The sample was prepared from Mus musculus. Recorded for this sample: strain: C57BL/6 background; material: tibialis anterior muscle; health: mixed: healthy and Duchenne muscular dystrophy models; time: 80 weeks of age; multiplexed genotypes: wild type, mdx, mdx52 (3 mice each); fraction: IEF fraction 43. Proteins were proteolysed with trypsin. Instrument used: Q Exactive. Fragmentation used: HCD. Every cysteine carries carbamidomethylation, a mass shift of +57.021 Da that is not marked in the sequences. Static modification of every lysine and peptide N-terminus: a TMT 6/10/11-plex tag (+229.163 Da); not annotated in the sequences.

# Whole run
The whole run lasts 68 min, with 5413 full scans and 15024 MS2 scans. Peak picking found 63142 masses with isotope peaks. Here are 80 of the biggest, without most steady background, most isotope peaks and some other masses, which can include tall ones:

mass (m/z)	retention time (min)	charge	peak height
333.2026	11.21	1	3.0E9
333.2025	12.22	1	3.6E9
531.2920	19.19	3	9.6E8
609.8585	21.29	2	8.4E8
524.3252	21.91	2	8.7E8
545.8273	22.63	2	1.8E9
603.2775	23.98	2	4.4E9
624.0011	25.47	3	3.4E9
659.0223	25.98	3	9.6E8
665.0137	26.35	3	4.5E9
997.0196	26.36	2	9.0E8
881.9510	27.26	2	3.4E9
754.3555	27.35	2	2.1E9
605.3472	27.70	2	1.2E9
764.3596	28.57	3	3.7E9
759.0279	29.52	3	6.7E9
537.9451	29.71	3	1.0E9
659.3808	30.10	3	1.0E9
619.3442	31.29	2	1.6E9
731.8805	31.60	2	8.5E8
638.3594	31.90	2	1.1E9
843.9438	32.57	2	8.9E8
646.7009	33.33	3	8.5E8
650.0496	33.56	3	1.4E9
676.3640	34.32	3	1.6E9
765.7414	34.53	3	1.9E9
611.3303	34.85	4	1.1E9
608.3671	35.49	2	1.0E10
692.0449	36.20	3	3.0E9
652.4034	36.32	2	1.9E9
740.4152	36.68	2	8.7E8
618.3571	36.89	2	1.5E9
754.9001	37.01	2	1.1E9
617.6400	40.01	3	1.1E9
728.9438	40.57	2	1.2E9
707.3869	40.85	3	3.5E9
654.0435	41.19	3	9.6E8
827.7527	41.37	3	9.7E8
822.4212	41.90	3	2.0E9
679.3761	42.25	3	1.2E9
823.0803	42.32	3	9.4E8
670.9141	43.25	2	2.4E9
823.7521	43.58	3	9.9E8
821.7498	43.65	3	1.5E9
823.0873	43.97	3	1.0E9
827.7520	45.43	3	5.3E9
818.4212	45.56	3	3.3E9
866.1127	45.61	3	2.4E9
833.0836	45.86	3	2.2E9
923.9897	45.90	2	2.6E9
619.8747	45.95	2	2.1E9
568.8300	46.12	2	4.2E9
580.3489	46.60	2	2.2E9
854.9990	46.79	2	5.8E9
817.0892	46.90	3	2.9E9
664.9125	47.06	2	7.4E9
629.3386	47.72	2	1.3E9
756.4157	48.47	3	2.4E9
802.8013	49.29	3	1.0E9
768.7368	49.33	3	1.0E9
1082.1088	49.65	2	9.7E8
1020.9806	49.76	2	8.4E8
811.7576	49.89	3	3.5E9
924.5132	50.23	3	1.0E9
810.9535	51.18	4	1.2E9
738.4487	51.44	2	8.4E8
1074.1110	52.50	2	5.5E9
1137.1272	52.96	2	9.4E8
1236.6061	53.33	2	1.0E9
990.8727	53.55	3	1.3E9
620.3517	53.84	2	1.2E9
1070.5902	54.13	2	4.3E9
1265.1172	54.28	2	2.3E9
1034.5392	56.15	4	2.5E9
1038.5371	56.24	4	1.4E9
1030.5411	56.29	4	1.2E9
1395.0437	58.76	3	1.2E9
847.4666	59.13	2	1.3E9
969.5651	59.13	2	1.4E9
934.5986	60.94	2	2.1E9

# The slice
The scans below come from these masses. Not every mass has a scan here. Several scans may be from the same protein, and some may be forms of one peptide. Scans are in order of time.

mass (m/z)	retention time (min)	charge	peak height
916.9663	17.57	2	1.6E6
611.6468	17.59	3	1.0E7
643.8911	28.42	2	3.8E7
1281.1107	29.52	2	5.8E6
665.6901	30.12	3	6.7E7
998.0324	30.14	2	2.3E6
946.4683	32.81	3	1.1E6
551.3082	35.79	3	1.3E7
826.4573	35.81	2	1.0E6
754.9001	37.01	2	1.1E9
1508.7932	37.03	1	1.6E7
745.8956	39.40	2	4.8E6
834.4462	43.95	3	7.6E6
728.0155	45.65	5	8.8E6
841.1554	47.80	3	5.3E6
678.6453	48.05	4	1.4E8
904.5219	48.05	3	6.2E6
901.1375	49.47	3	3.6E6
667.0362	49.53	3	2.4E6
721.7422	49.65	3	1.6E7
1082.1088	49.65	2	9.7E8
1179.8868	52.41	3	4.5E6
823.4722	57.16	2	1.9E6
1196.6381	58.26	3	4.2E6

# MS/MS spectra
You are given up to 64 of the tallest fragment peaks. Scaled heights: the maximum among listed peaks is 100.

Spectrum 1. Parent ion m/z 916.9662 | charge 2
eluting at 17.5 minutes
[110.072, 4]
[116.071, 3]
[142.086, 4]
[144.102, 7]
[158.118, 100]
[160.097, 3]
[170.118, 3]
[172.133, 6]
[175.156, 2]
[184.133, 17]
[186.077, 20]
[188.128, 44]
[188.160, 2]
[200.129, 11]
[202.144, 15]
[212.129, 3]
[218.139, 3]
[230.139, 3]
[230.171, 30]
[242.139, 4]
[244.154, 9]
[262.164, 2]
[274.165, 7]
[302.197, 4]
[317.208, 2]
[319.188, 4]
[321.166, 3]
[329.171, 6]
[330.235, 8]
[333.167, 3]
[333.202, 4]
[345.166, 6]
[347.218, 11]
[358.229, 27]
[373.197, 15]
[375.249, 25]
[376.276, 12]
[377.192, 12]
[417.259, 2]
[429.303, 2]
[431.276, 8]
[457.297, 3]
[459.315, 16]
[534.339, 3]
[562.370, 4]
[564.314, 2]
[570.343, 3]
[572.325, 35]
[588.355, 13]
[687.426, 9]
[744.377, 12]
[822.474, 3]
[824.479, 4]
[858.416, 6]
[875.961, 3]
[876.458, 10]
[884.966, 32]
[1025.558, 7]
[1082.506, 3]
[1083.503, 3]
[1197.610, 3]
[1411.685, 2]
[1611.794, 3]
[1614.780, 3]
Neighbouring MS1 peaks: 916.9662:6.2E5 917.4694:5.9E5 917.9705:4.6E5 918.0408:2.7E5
Likeliest peptide: QVDGDNSHVEM[+15.9949]K
Confidence in the match: very strong, 99%
Source protein: Transferrin receptor protein 1 (Tfrc, Q62351)
Explained peaks:
572.325  b3
884.966  prec-CH4SO 2+
230.171  whole tag
358.229  b1
459.315  y2-CH4SO
588.355  y3-CH4SO
744.377  b5
376.276  y1
687.426  y4-CH4SO
330.235  a1
1025.558  y7-CH4SO
858.416  b6
110.072  H immonium
824.479  y5-CH4SO
457.297  b2
1083.503  b8 13C
1082.506  b8
1197.610  y9-CH4SO
429.303  a2

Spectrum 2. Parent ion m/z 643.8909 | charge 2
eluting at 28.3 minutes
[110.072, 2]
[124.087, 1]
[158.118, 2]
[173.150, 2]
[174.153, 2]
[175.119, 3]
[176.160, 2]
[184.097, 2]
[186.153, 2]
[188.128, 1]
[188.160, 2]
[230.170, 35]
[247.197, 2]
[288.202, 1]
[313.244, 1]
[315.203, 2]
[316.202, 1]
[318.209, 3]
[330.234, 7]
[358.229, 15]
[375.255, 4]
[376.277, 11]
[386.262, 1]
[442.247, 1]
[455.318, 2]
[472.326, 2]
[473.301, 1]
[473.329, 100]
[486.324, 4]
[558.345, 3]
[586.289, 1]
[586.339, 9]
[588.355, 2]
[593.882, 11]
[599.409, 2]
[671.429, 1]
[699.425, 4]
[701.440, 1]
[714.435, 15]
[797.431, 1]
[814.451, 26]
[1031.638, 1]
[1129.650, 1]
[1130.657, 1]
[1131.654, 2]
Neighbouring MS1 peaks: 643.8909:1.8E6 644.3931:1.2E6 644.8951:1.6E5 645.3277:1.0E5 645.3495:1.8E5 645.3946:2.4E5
Likeliest peptide: no peptide assigned

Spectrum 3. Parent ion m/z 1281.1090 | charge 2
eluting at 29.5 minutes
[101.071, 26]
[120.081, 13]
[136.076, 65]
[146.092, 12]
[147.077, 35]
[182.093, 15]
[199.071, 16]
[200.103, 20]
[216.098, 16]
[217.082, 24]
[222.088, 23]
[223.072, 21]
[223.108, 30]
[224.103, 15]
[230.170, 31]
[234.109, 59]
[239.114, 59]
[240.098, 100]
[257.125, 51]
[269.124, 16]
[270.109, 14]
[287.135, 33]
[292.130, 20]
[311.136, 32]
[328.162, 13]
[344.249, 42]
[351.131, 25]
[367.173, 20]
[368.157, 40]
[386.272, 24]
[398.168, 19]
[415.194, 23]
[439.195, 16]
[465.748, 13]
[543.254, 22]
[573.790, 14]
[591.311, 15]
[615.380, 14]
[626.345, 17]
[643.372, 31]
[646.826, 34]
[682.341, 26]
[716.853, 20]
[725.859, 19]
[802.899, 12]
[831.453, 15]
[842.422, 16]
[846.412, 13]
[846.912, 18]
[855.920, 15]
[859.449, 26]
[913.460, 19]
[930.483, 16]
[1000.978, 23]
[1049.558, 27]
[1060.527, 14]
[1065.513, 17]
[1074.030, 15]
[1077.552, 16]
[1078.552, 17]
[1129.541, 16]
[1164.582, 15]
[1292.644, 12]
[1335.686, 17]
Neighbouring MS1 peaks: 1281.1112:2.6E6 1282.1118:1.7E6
Likeliest peptide: RQESEAFSQASATSYQQQASQ
Confidence in the match: very strong, 99%
Source protein: Myomesin-1 (Myom1, Q62234)
Explained peaks:
136.076  Y immonium
234.109  y2
257.125  QQ internal
147.077  y1
287.135  y3-H2O
643.372  b3
230.170  whole tag
1049.558  a7
101.071  Q immonium
682.341  b10 2+
859.449  b5
386.272  b1
217.082  y2-NH3
1000.978  b16 2+
415.194  y4-H2O
543.254  y5-H2O
292.130  YQ internal
716.853  b11-H2O 2+
200.103  QA internal
913.460  b6-NH3
725.859  b11 2+
846.912  b14-NH3 2+
1078.552  b7 13C
626.345  b3-NH3
1077.552  b7
842.422  b5-NH3
930.483  b6
216.098  y2-H2O
1164.582  b8
831.453  a5
1060.527  b7-NH3
615.380  a3
846.412  b14-H2O 2+
328.162  QQA internal
120.081  F immonium
802.899  b13-H2O 2+
1292.644  b9

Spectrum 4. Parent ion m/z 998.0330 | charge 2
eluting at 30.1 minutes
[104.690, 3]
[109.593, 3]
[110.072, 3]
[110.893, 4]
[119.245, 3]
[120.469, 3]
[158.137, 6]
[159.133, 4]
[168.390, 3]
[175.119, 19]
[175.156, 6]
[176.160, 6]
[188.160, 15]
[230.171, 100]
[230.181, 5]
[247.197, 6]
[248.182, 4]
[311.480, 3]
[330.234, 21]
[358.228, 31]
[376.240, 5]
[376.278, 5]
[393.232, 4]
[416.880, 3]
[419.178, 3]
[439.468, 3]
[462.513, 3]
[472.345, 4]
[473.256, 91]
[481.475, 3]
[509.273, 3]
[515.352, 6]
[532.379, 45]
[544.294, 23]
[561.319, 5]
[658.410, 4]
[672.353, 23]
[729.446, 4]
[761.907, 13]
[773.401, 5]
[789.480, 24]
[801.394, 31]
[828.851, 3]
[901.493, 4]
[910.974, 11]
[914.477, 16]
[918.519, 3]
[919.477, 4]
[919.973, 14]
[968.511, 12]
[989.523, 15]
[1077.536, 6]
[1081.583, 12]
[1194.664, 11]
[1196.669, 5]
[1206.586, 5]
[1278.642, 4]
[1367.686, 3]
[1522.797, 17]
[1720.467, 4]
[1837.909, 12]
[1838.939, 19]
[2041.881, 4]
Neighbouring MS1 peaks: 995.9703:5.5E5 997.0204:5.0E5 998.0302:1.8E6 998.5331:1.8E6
Likeliest peptide: QDAQELYEAGEKR
Confidence in the match: very strong, 99%
Source protein: Annexin A4 (Anxa4, P97429)
Explained peaks:
230.171  whole tag
473.256  b2
532.379  y2
801.394  b5
358.228  b1
789.480  y5
544.294  b3
672.353  b4
330.234  a1
175.119  y1
1522.797  y11
914.477  b6
989.523  prec-NH3 2+
761.907  y11 2+
1081.583  y7
1194.664  y8
910.974  b12 2+
1077.536  b7
515.352  y2-NH3
1206.586  b8
773.401  a5
901.493  y6-NH3
918.519  y6

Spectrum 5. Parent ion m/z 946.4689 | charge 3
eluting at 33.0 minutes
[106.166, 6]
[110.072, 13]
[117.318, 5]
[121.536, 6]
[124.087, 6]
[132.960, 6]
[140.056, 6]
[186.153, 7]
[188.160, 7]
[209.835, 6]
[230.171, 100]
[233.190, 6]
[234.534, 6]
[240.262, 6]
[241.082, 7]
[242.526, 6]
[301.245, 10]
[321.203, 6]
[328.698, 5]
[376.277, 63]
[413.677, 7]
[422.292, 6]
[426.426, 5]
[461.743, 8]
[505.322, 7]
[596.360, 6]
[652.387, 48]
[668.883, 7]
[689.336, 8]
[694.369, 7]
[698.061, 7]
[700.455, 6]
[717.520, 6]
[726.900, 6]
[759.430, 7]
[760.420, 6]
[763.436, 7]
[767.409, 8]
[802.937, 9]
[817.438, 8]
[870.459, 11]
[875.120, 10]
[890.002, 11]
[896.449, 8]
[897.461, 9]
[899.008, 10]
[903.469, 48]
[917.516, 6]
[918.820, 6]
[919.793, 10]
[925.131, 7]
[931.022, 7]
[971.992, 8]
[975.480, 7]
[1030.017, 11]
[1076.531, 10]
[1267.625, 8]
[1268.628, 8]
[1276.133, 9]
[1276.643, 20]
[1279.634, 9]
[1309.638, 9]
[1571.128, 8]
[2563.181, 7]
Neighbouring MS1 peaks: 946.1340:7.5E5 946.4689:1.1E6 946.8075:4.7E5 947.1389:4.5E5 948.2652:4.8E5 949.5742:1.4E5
Likeliest peptide: unidentified

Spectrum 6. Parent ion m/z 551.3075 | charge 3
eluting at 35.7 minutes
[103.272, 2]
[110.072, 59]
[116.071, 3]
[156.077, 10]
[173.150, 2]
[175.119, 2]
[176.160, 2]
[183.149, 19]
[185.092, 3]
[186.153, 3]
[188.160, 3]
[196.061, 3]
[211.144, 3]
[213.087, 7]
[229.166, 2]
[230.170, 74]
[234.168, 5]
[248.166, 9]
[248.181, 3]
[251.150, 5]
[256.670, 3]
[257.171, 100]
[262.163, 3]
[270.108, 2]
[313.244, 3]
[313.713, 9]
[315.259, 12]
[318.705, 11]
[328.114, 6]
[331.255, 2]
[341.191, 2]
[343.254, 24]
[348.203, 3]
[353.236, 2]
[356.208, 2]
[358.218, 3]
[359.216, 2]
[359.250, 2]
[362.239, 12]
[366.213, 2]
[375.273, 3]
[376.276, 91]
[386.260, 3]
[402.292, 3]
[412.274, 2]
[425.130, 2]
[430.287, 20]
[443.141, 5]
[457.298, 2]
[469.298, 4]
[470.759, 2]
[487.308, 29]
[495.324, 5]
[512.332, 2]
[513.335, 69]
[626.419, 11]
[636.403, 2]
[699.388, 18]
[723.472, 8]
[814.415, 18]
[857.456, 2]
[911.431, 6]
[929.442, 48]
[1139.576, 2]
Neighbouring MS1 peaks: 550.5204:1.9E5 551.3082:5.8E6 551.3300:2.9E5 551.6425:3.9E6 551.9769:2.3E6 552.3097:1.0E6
Likeliest peptide: LSGPDDDPLHK
Confidence in the match: very strong, 99%
Source protein: Dipeptidyl peptidase 9 (Dpp9, Q8BVG4)
Explained peaks:
257.171  y2 2+
376.276  y1
230.170  whole tag
513.335  y2
110.072  H immonium
929.442  b7
487.308  b3
343.254  b1
430.287  b2
183.149  PL-CO internal
699.388  b5
814.415  b6
315.259  a1
362.239  y4 2+
626.419  y3
313.713  y3 2+
723.472  y4
213.087  PD internal
328.114  PDD internal
911.431  b7-H2O
251.150  LH internal
495.324  y2-H2O
443.141  PDDD internal
469.298  b3-H2O
402.292  a2
211.144  PL internal
185.092  PD-CO internal
348.203  PLH internal
359.250  y1-NH3
1139.576  b9
270.108  GPD internal
412.274  b2-H2O

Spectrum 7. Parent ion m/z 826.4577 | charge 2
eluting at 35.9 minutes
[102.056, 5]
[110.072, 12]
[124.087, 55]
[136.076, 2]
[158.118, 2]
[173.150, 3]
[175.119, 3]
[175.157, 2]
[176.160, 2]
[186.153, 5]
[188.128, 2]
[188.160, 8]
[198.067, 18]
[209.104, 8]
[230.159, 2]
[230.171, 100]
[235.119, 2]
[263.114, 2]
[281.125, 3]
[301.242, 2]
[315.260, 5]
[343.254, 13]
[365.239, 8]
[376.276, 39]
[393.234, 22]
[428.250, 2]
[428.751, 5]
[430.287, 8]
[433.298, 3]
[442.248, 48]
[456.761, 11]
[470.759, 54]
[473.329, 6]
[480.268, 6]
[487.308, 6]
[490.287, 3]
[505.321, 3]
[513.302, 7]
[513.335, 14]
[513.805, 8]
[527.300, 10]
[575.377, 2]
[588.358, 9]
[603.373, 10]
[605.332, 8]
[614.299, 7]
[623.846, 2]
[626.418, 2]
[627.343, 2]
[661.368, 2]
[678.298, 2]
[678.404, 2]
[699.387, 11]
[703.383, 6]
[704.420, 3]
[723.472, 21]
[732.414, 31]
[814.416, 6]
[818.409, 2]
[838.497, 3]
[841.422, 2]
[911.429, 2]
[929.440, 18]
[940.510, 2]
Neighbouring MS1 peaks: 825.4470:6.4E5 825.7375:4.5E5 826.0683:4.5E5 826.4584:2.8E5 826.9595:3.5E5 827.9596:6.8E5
Same neutral mass as scan 6, in a different charge state and at about the same time. Recurring here: that scan's b3, b5, b6, b7, y1, y2, y3 and y4.
Likeliest peptide: LSGPDDDPLHK
Confidence in the match: very strong, 99%
Source protein: Dipeptidyl peptidase 9 (Dpp9, Q8BVG4)
Explained peaks:
230.171  whole tag
376.276  y1
723.472  y4
929.440  b7
513.335  y2
343.254  b1
110.072  H immonium
699.387  b5
430.287  b2
487.308  b3
814.416  b6
315.260  a1
838.497  y5
911.429  b7-H2O
626.418  y3

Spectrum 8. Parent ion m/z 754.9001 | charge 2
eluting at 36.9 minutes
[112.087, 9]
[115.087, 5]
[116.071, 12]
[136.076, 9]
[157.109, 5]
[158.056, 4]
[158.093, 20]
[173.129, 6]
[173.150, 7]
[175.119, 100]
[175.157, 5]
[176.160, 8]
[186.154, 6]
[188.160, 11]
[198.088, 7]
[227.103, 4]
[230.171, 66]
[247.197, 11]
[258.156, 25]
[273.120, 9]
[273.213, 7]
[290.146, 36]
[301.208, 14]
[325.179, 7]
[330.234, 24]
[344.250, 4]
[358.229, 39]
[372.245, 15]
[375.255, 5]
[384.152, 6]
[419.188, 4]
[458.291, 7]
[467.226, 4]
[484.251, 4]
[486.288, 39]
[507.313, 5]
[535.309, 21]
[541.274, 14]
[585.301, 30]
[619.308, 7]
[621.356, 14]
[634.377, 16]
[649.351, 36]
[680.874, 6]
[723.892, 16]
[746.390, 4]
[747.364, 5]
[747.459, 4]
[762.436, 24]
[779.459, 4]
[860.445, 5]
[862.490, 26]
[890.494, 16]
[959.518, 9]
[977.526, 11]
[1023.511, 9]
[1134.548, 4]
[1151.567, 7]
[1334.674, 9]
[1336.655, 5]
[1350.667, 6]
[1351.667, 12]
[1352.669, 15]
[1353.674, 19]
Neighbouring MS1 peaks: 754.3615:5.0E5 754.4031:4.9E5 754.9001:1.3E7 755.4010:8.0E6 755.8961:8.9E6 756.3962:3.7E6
Likeliest peptide: QQYLQSIEDR
Confidence in the match: very strong, 99%
Source protein: Succinate dehydrogenase [ubiquinone] iron-sulfur subunit, mitochondrial (Sdhb, Q9CQA3)
Explained peaks:
175.119  y1
230.171  whole tag
486.288  b2
358.229  b1
649.351  b3
290.146  y2
762.436  b4
330.234  a1
158.093  y1-NH3
890.494  b5
621.356  a3
977.526  b6
959.518  b6-H2O
1334.674  b9
136.076  Y immonium
1023.511  y8
273.120  y2-NH3
112.087  R-NH3 immonium
619.308  y5
458.291  a2
1151.567  y9
157.109  y1-H2O
747.364  y6
860.445  y7
746.390  prec-NH3 2+
419.188  y3
1134.548  y9-NH3

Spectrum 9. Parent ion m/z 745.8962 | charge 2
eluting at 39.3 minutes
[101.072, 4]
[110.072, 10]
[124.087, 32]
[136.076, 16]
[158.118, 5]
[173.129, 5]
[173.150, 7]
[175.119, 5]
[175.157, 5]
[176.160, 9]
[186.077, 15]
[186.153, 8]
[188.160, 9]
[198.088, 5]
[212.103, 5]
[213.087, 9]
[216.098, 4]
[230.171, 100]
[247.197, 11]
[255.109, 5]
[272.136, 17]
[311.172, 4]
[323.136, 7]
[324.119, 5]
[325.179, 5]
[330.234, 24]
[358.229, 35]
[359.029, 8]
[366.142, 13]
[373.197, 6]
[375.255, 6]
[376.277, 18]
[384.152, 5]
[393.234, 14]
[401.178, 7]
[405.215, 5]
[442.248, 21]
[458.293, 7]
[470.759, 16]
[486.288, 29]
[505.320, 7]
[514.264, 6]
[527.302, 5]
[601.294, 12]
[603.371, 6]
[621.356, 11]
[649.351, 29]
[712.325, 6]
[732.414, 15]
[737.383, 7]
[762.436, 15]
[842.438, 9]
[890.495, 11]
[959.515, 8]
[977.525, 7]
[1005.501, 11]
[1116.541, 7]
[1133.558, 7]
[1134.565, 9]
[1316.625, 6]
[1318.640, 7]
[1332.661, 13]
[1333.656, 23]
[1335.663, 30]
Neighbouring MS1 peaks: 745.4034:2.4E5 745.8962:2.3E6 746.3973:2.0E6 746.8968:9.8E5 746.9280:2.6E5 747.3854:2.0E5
Against scan 8, this peptide measures about 18.01 Da lighter. Recurring here: that scan's b1, b2, b3, b4, b5, b6 and y1. Moved by the same mass: scan 8's y2 to 272.136, y3 to 401.178, y5 to 601.294, y7 to 842.438, y8 to 1005.501.
Likeliest peptide: QQYLQSIED[-18.0106]R
Confidence in the match: strong, 90%
Source protein: Succinate dehydrogenase [ubiquinone] iron-sulfur subunit, mitochondrial (Sdhb, Q9CQA3)
Explained peaks:
230.171  whole tag
358.229  b1
649.351  b3
486.288  b2
330.234  a1
272.136  y2
136.076  Y immonium
762.436  b4
601.294  y5
1005.501  y8
621.356  a3
890.495  b5
842.438  y7
1134.565  y9 13C
959.515  b6-H2O
1133.558  y9
458.293  a2
737.383  prec-NH3 2+
1116.541  y9-NH3
977.525  b6
401.178  y3
712.325  y6-NH3
514.264  y4
255.109  y2-NH3
175.119  y1
384.152  y3-NH3
405.215  QYL internal
101.072  Q immonium

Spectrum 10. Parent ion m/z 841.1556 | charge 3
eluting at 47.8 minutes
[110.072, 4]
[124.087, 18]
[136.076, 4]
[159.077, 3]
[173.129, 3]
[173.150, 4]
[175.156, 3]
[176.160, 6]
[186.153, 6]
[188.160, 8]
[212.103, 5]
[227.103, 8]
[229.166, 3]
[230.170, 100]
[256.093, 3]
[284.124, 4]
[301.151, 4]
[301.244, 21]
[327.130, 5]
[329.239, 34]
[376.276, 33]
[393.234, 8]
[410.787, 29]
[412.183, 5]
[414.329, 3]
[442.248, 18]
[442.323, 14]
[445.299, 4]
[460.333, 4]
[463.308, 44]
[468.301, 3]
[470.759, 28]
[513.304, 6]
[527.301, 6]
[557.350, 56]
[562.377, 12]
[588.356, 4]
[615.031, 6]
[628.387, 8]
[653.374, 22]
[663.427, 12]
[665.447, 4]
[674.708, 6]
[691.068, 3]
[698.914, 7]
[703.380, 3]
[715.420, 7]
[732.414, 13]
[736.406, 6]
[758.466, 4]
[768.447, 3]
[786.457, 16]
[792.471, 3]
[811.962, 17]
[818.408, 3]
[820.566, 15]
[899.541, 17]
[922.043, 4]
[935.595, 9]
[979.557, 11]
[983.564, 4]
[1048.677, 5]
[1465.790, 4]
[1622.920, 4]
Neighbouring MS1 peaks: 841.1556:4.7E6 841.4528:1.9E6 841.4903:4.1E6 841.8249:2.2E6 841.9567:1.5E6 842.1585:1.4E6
Likeliest peptide: VLN[+0.9840]ASAIPEGQYIDSKK
Confidence in the match: very strong, 98%
Source protein: Myosin-2 (Myh2, G3UW82)
Explained peaks:
230.170  whole tag
557.350  b3
329.239  b1
376.276  y1
410.787  y3 2+
301.244  a1
811.962  y10 2+
899.541  b7
786.457  b6
820.566  y3
442.323  b2
935.595  y4
227.103  PE internal
628.387  b4
715.420  b5
698.914  y8 2+
1048.677  y5
412.183  PEGQ internal
1622.920  y10
136.076  Y immonium
284.124  PEG internal
758.466  a6
445.299  SK internal
468.301  y4 2+
768.447  b6-H2O
159.077  AS internal
414.329  a2

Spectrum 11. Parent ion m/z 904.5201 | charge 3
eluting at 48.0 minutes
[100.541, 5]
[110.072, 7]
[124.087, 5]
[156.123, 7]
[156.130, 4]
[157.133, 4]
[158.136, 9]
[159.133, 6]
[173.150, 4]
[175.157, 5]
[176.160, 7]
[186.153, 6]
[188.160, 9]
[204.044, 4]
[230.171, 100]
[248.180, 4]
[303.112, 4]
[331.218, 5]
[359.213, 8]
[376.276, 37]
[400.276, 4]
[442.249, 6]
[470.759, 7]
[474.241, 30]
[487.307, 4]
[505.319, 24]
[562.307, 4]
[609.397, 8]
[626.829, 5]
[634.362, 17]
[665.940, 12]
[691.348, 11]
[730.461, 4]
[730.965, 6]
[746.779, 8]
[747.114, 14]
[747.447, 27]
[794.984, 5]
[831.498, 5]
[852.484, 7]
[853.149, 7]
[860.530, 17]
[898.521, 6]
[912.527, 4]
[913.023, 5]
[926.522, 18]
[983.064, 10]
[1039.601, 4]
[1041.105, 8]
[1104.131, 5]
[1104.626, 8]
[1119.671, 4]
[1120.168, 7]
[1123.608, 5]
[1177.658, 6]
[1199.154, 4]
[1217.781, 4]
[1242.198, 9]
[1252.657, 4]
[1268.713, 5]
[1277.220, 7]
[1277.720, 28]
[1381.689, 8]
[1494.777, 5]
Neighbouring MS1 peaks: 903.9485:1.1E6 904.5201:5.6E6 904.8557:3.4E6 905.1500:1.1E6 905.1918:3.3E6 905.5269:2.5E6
Likeliest peptide: EDKYEEEIKLLEEK
Confidence in the match: very strong, 99%
Source protein: Tropomyosin beta chain (Tpm2, P58774)
Explained peaks:
230.171  whole tag
376.276  y1
474.241  b2
747.447  y4
505.319  y2
926.522  b9 2+
860.530  y5
634.362  y3
747.114  y12 3+ 13C
665.940  y7 2+
691.348  b7 2+
983.064  b10 2+
746.779  y12 3+
1381.689  b7
359.213  b1
1104.626  b12 2+ 13C
609.397  y6 2+
1120.168  y12 2+ 13C
730.965  y8 2+ 13C
898.521  prec-H2O 3+
1123.608  b5
831.498  b3
331.218  a1
626.829  b6 2+
794.984  y9 2+
1104.131  b12 2+
1494.777  b8
562.307  b5 2+
730.461  y8 2+
1252.657  b6
1039.601  b11 2+
1217.781  y6
487.307  y2-H2O
1119.671  y12 2+

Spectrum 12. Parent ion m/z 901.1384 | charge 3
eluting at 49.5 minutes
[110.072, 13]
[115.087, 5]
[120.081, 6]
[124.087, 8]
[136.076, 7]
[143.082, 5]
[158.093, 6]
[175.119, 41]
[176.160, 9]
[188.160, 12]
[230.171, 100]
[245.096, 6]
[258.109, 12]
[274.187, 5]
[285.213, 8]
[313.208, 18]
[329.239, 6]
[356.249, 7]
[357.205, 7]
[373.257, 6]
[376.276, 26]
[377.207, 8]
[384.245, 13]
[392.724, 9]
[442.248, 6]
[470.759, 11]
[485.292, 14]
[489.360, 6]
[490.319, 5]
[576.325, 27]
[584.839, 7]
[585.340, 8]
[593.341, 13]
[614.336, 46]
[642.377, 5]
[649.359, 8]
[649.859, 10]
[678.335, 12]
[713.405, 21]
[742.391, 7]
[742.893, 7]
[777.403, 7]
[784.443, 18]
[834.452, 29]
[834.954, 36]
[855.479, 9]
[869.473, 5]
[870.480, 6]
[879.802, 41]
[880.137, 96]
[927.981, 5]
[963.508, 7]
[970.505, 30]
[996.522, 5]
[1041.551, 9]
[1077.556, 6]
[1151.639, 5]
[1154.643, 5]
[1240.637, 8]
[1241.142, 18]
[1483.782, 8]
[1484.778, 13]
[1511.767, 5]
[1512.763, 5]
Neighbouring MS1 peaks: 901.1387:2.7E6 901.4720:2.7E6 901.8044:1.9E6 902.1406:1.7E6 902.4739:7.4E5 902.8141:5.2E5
Likeliest peptide: M[+15.9949]ATEVAADALGEEW[+31.9898]KGYVVR
Confidence in the match: strong, 90%
Source protein: Small ribosomal subunit protein eS6 (Rps6, P62754)
Explained peaks:
230.171  whole tag
880.137  prec-CH4SO 3+ 13C
614.336  b4-CH4SO
175.119  y1
879.802  prec-CH4SO 3+
834.954  y12 2+ 13C
970.505  b8-CH4SO
834.452  y12 2+
713.405  b5-CH4SO
784.443  b6-CH4SO
485.292  b3-CH4SO
1484.778  y10 13C
384.245  b2-CH4SO
593.341  y5
258.109  AAD internal
678.335  b4
649.859  y8 2+ 13C
855.479  b7-CH4SO
1483.782  y10
377.207  b1
649.359  y8 2+
585.340  y7 2+ 13C
136.076  Y immonium
584.839  y7 2+
777.403  b5
742.893  y10 2+ 13C
742.391  y10 2+
158.093  y1-NH3
373.257  y3
1151.639  y7-NH3
274.187  y2

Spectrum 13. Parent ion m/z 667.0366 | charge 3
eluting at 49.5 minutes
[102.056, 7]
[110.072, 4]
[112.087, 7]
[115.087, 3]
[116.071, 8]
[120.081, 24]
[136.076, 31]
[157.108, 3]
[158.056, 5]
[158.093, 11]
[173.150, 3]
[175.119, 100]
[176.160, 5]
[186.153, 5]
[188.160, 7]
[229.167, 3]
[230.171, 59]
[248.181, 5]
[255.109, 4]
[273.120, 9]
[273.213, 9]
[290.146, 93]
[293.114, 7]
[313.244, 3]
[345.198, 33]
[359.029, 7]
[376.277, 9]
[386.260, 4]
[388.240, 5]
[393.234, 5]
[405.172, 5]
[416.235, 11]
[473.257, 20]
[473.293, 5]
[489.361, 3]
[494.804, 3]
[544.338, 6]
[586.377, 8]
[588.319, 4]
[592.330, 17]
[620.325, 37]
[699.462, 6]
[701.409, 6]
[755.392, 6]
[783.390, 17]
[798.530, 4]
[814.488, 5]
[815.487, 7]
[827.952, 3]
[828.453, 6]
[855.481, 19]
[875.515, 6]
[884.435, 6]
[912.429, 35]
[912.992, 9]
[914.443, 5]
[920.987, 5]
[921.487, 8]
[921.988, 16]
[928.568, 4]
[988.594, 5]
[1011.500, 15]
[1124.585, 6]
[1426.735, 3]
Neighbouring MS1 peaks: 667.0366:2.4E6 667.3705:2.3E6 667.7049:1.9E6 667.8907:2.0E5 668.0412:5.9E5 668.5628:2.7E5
Likeliest peptide: DAGFYEVILKDDR
Confidence in the match: very strong, 99%
Source protein: Myomesin-1 (Myom1, Q62234)
Explained peaks:
175.119  y1
290.146  y2
230.171  whole tag
620.325  b4
912.429  b6
345.198  b1
136.076  Y immonium
120.081  F immonium
473.257  b3
855.481  b11 2+
592.330  a4
783.390  b5
1011.500  b7
416.235  b2
158.093  y1-NH3
912.992  b12 2+
273.120  y2-NH3
586.377  LKD internal
102.056  E immonium
293.114  YE internal
112.087  R-NH3 immonium
884.435  a6
701.409  LKDD internal
544.338  y7 2+
828.453  y12 2+ 13C
1124.585  b8
699.462  ILKD internal
875.515  y5
755.392  a5
388.240  a2
473.293  KD internal
405.172  y3
988.594  y6
588.319  KDD internal
827.952  y12 2+
157.108  y1-H2O
494.804  y6 2+

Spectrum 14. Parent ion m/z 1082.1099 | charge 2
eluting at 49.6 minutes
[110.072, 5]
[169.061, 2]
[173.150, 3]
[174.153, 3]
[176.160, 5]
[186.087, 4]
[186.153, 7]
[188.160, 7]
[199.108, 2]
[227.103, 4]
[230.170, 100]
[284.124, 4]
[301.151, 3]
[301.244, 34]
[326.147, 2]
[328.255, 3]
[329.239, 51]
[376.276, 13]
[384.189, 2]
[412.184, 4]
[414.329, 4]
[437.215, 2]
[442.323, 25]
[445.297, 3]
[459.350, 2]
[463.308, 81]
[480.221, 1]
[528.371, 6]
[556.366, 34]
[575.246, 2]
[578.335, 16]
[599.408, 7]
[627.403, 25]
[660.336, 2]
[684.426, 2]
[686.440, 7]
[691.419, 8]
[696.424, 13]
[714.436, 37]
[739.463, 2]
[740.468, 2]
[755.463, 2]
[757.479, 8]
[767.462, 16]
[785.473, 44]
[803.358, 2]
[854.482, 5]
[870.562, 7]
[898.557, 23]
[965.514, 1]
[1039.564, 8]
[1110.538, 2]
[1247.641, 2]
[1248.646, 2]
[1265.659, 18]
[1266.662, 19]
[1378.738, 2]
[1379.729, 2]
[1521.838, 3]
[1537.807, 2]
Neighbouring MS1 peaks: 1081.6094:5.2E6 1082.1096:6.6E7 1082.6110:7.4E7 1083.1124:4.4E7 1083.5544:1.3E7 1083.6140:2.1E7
Against scan 10, this peptide measures about 358.24 Da lighter. Shared peaks include that scan's b1, b2 and y1.
Likeliest peptide: VLNASAIPEGQYIDSK
Confidence in the match: very strong, 99%
Source protein: Myosin-2 (Myh2, G3UW82)
Explained peaks:
230.170  whole tag
463.308  y2
329.239  b1
785.473  b6
714.436  b5
556.366  b3
301.244  a1
442.323  b2
627.403  b4
898.557  b7
1266.662  y9 13C
1265.659  y9
767.462  b6-H2O
578.335  y3
376.276  y1
696.424  b5-H2O
757.479  a6
691.419  y4
1039.564  y7
686.440  a5
599.408  a4
870.562  a7
528.371  a3
854.482  y5
227.103  PE internal
412.184  PEGQ internal
186.087  NA internal
284.124  PEG internal
414.329  a2
445.297  y2-H2O
199.108  PE-CO internal
1248.646  y9-H2O 13C
575.246  PEGQY internal
1247.641  y9-H2O
1379.729  y10 13C
1378.738  y10
965.514  y6-NH3

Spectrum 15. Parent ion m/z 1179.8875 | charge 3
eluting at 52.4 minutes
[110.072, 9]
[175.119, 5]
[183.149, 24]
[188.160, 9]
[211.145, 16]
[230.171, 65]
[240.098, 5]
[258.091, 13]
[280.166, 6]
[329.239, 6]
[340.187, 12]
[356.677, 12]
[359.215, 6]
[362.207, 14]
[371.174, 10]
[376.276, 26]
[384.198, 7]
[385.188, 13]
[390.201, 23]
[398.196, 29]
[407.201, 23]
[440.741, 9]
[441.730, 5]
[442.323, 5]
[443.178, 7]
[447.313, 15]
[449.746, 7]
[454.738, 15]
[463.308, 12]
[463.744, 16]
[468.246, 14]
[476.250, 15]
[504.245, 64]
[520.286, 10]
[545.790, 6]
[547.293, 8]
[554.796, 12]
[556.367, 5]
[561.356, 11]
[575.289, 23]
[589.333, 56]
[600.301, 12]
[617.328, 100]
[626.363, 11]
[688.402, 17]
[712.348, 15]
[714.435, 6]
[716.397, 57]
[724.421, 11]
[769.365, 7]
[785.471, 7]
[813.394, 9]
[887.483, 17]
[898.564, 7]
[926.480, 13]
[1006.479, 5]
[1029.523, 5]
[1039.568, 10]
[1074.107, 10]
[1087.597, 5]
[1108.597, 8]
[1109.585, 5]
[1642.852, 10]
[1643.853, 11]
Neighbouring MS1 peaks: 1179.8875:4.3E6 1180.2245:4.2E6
Likeliest peptide: ESEHTLLCPLEQVPCLN[+0.9840]SEYGCPLSM[+15.9949]AR with an M+1 precursor
Confidence in the match: weak, 40%
Other possibilities: ESEHTLLCPLEQ[+0.9840]VPCLNSEYGCPLSM[+15.9949]AR with an M+1 precursor [very weak, 30%]; ESEHTLLCPLEQVPCLNSEYGCPLSM[+15.9949]AR with an M+2 precursor [very weak, 5%]
The 1 Da shift has two readings: isotope or deamidation.
Source protein: F-box only protein 40 (Fbxo40, P62932), if the peptide is right
Explained peaks (top candidate):
230.171  whole tag
398.196  b5-H2O 2+
407.201  b5 2+
575.289  b3
463.744  b6 2+
712.348  b4
454.738  b6-H2O 2+
468.246  PLEQ internal
926.480  b6
356.677  b4 2+
340.187  PLE internal
600.301  b8 2+
626.363  y6-CH4SO
1039.568  b7
520.286  b7 2+
371.174  LCP internal
813.394  b5
110.072  H immonium
547.293  a3
359.215  b1
1006.479  y9-CH4SO
175.119  y1

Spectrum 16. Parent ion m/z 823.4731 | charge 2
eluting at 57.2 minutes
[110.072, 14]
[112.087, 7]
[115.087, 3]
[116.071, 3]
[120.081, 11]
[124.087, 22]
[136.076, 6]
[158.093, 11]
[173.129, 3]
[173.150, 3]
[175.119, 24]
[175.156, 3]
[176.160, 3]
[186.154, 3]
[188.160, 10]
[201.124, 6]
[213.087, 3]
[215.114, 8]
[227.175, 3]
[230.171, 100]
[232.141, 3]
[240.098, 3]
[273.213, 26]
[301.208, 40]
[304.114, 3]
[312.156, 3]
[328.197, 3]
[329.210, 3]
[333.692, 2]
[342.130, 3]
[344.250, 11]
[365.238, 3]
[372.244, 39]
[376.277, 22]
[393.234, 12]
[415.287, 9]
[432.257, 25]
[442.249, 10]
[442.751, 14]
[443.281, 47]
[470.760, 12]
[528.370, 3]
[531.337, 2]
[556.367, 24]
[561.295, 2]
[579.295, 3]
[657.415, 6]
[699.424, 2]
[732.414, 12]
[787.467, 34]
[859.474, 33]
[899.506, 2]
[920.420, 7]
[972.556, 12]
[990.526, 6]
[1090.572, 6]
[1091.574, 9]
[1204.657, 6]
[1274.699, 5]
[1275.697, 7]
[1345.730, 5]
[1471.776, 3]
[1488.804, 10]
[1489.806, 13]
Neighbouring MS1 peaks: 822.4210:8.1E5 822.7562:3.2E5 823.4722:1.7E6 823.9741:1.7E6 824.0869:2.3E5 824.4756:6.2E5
Likeliest peptide: AAAITSDLLESLGR
Confidence in the match: very strong, 99%
Source protein: Periostin (Postn, Q62009)
Explained peaks:
230.171  whole tag
443.281  b3
301.208  b1
372.244  b2
787.467  y7
859.474  b7
273.213  a1
432.257  y4
556.367  b4
175.119  y1
442.751  y8-H2O 2+
972.556  b8
344.250  a2
158.093  y1-NH3
415.287  a3
215.114  y2-NH3
112.087  R-NH3 immonium
1275.697  y12 13C
657.415  b5
201.124  SL internal
1090.572  y10
1345.730  y13
1274.699  y12
227.175  LL internal
304.114  TSD internal
528.370  a4
232.141  y2
173.129  SL-CO internal
328.197  y3-NH3
561.295  y5

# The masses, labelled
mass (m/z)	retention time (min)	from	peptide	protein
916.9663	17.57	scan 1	QVDGDNSHVEM[+15.9949]K	Tfrc
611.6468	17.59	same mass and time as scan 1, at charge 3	QVDGDNSHVEM[+15.9949]K	Tfrc
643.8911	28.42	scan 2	not assigned	-
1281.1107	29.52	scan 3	RQESEAFSQASATSYQQQASQ	Myom1
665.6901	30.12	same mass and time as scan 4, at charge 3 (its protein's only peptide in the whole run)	QDAQELYEAGEKR	Anxa4 (rests on one peptide)
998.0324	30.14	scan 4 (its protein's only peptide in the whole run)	QDAQELYEAGEKR	Anxa4 (rests on one peptide)
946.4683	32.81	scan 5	not assigned	-
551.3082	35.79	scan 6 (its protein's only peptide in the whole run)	LSGPDDDPLHK	Dpp9 (rests on one peptide)
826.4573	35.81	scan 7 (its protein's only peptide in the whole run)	LSGPDDDPLHK	Dpp9 (rests on one peptide)
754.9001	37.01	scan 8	QQYLQSIEDR	Sdhb
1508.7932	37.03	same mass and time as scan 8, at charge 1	QQYLQSIEDR	Sdhb
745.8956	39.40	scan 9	QQYLQSIED[-18.0106]R	Sdhb
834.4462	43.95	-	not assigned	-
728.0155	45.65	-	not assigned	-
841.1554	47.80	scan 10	VLN[+0.9840]ASAIPEGQYIDSKK	Myh2
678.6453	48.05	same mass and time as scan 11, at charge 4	EDKYEEEIKLLEEK	Tpm2
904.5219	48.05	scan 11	EDKYEEEIKLLEEK	Tpm2
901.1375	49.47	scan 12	M[+15.9949]ATEVAADALGEEW[+31.9898]KGYVVR	Rps6
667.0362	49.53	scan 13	DAGFYEVILKDDR	Myom1
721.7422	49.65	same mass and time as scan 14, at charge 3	VLNASAIPEGQYIDSK	Myh2
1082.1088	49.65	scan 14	VLNASAIPEGQYIDSK	Myh2
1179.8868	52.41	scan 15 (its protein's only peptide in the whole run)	ESEHTLLCPLEQVPCLN[+0.9840]SEYGCPLSM[+15.9949]AR with an M+1 precursor (only a guess)	Fbxo40, if the peptide is right (rests on one peptide)
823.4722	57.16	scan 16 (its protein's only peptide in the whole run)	AAAITSDLLESLGR	Postn (rests on one peptide)
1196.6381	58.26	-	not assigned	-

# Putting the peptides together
- Scans 3 and 13: 2 peptides of Myomesin-1 (Myom1, Q62234). These scans cover residues 55-75 and 1404-1416 of its 1667 residues.
- Scans 10 and 14: 2 peptides of Myosin-2 (Myh2, G3UW82). These scans cover residues 731-747 of its 1942 residues.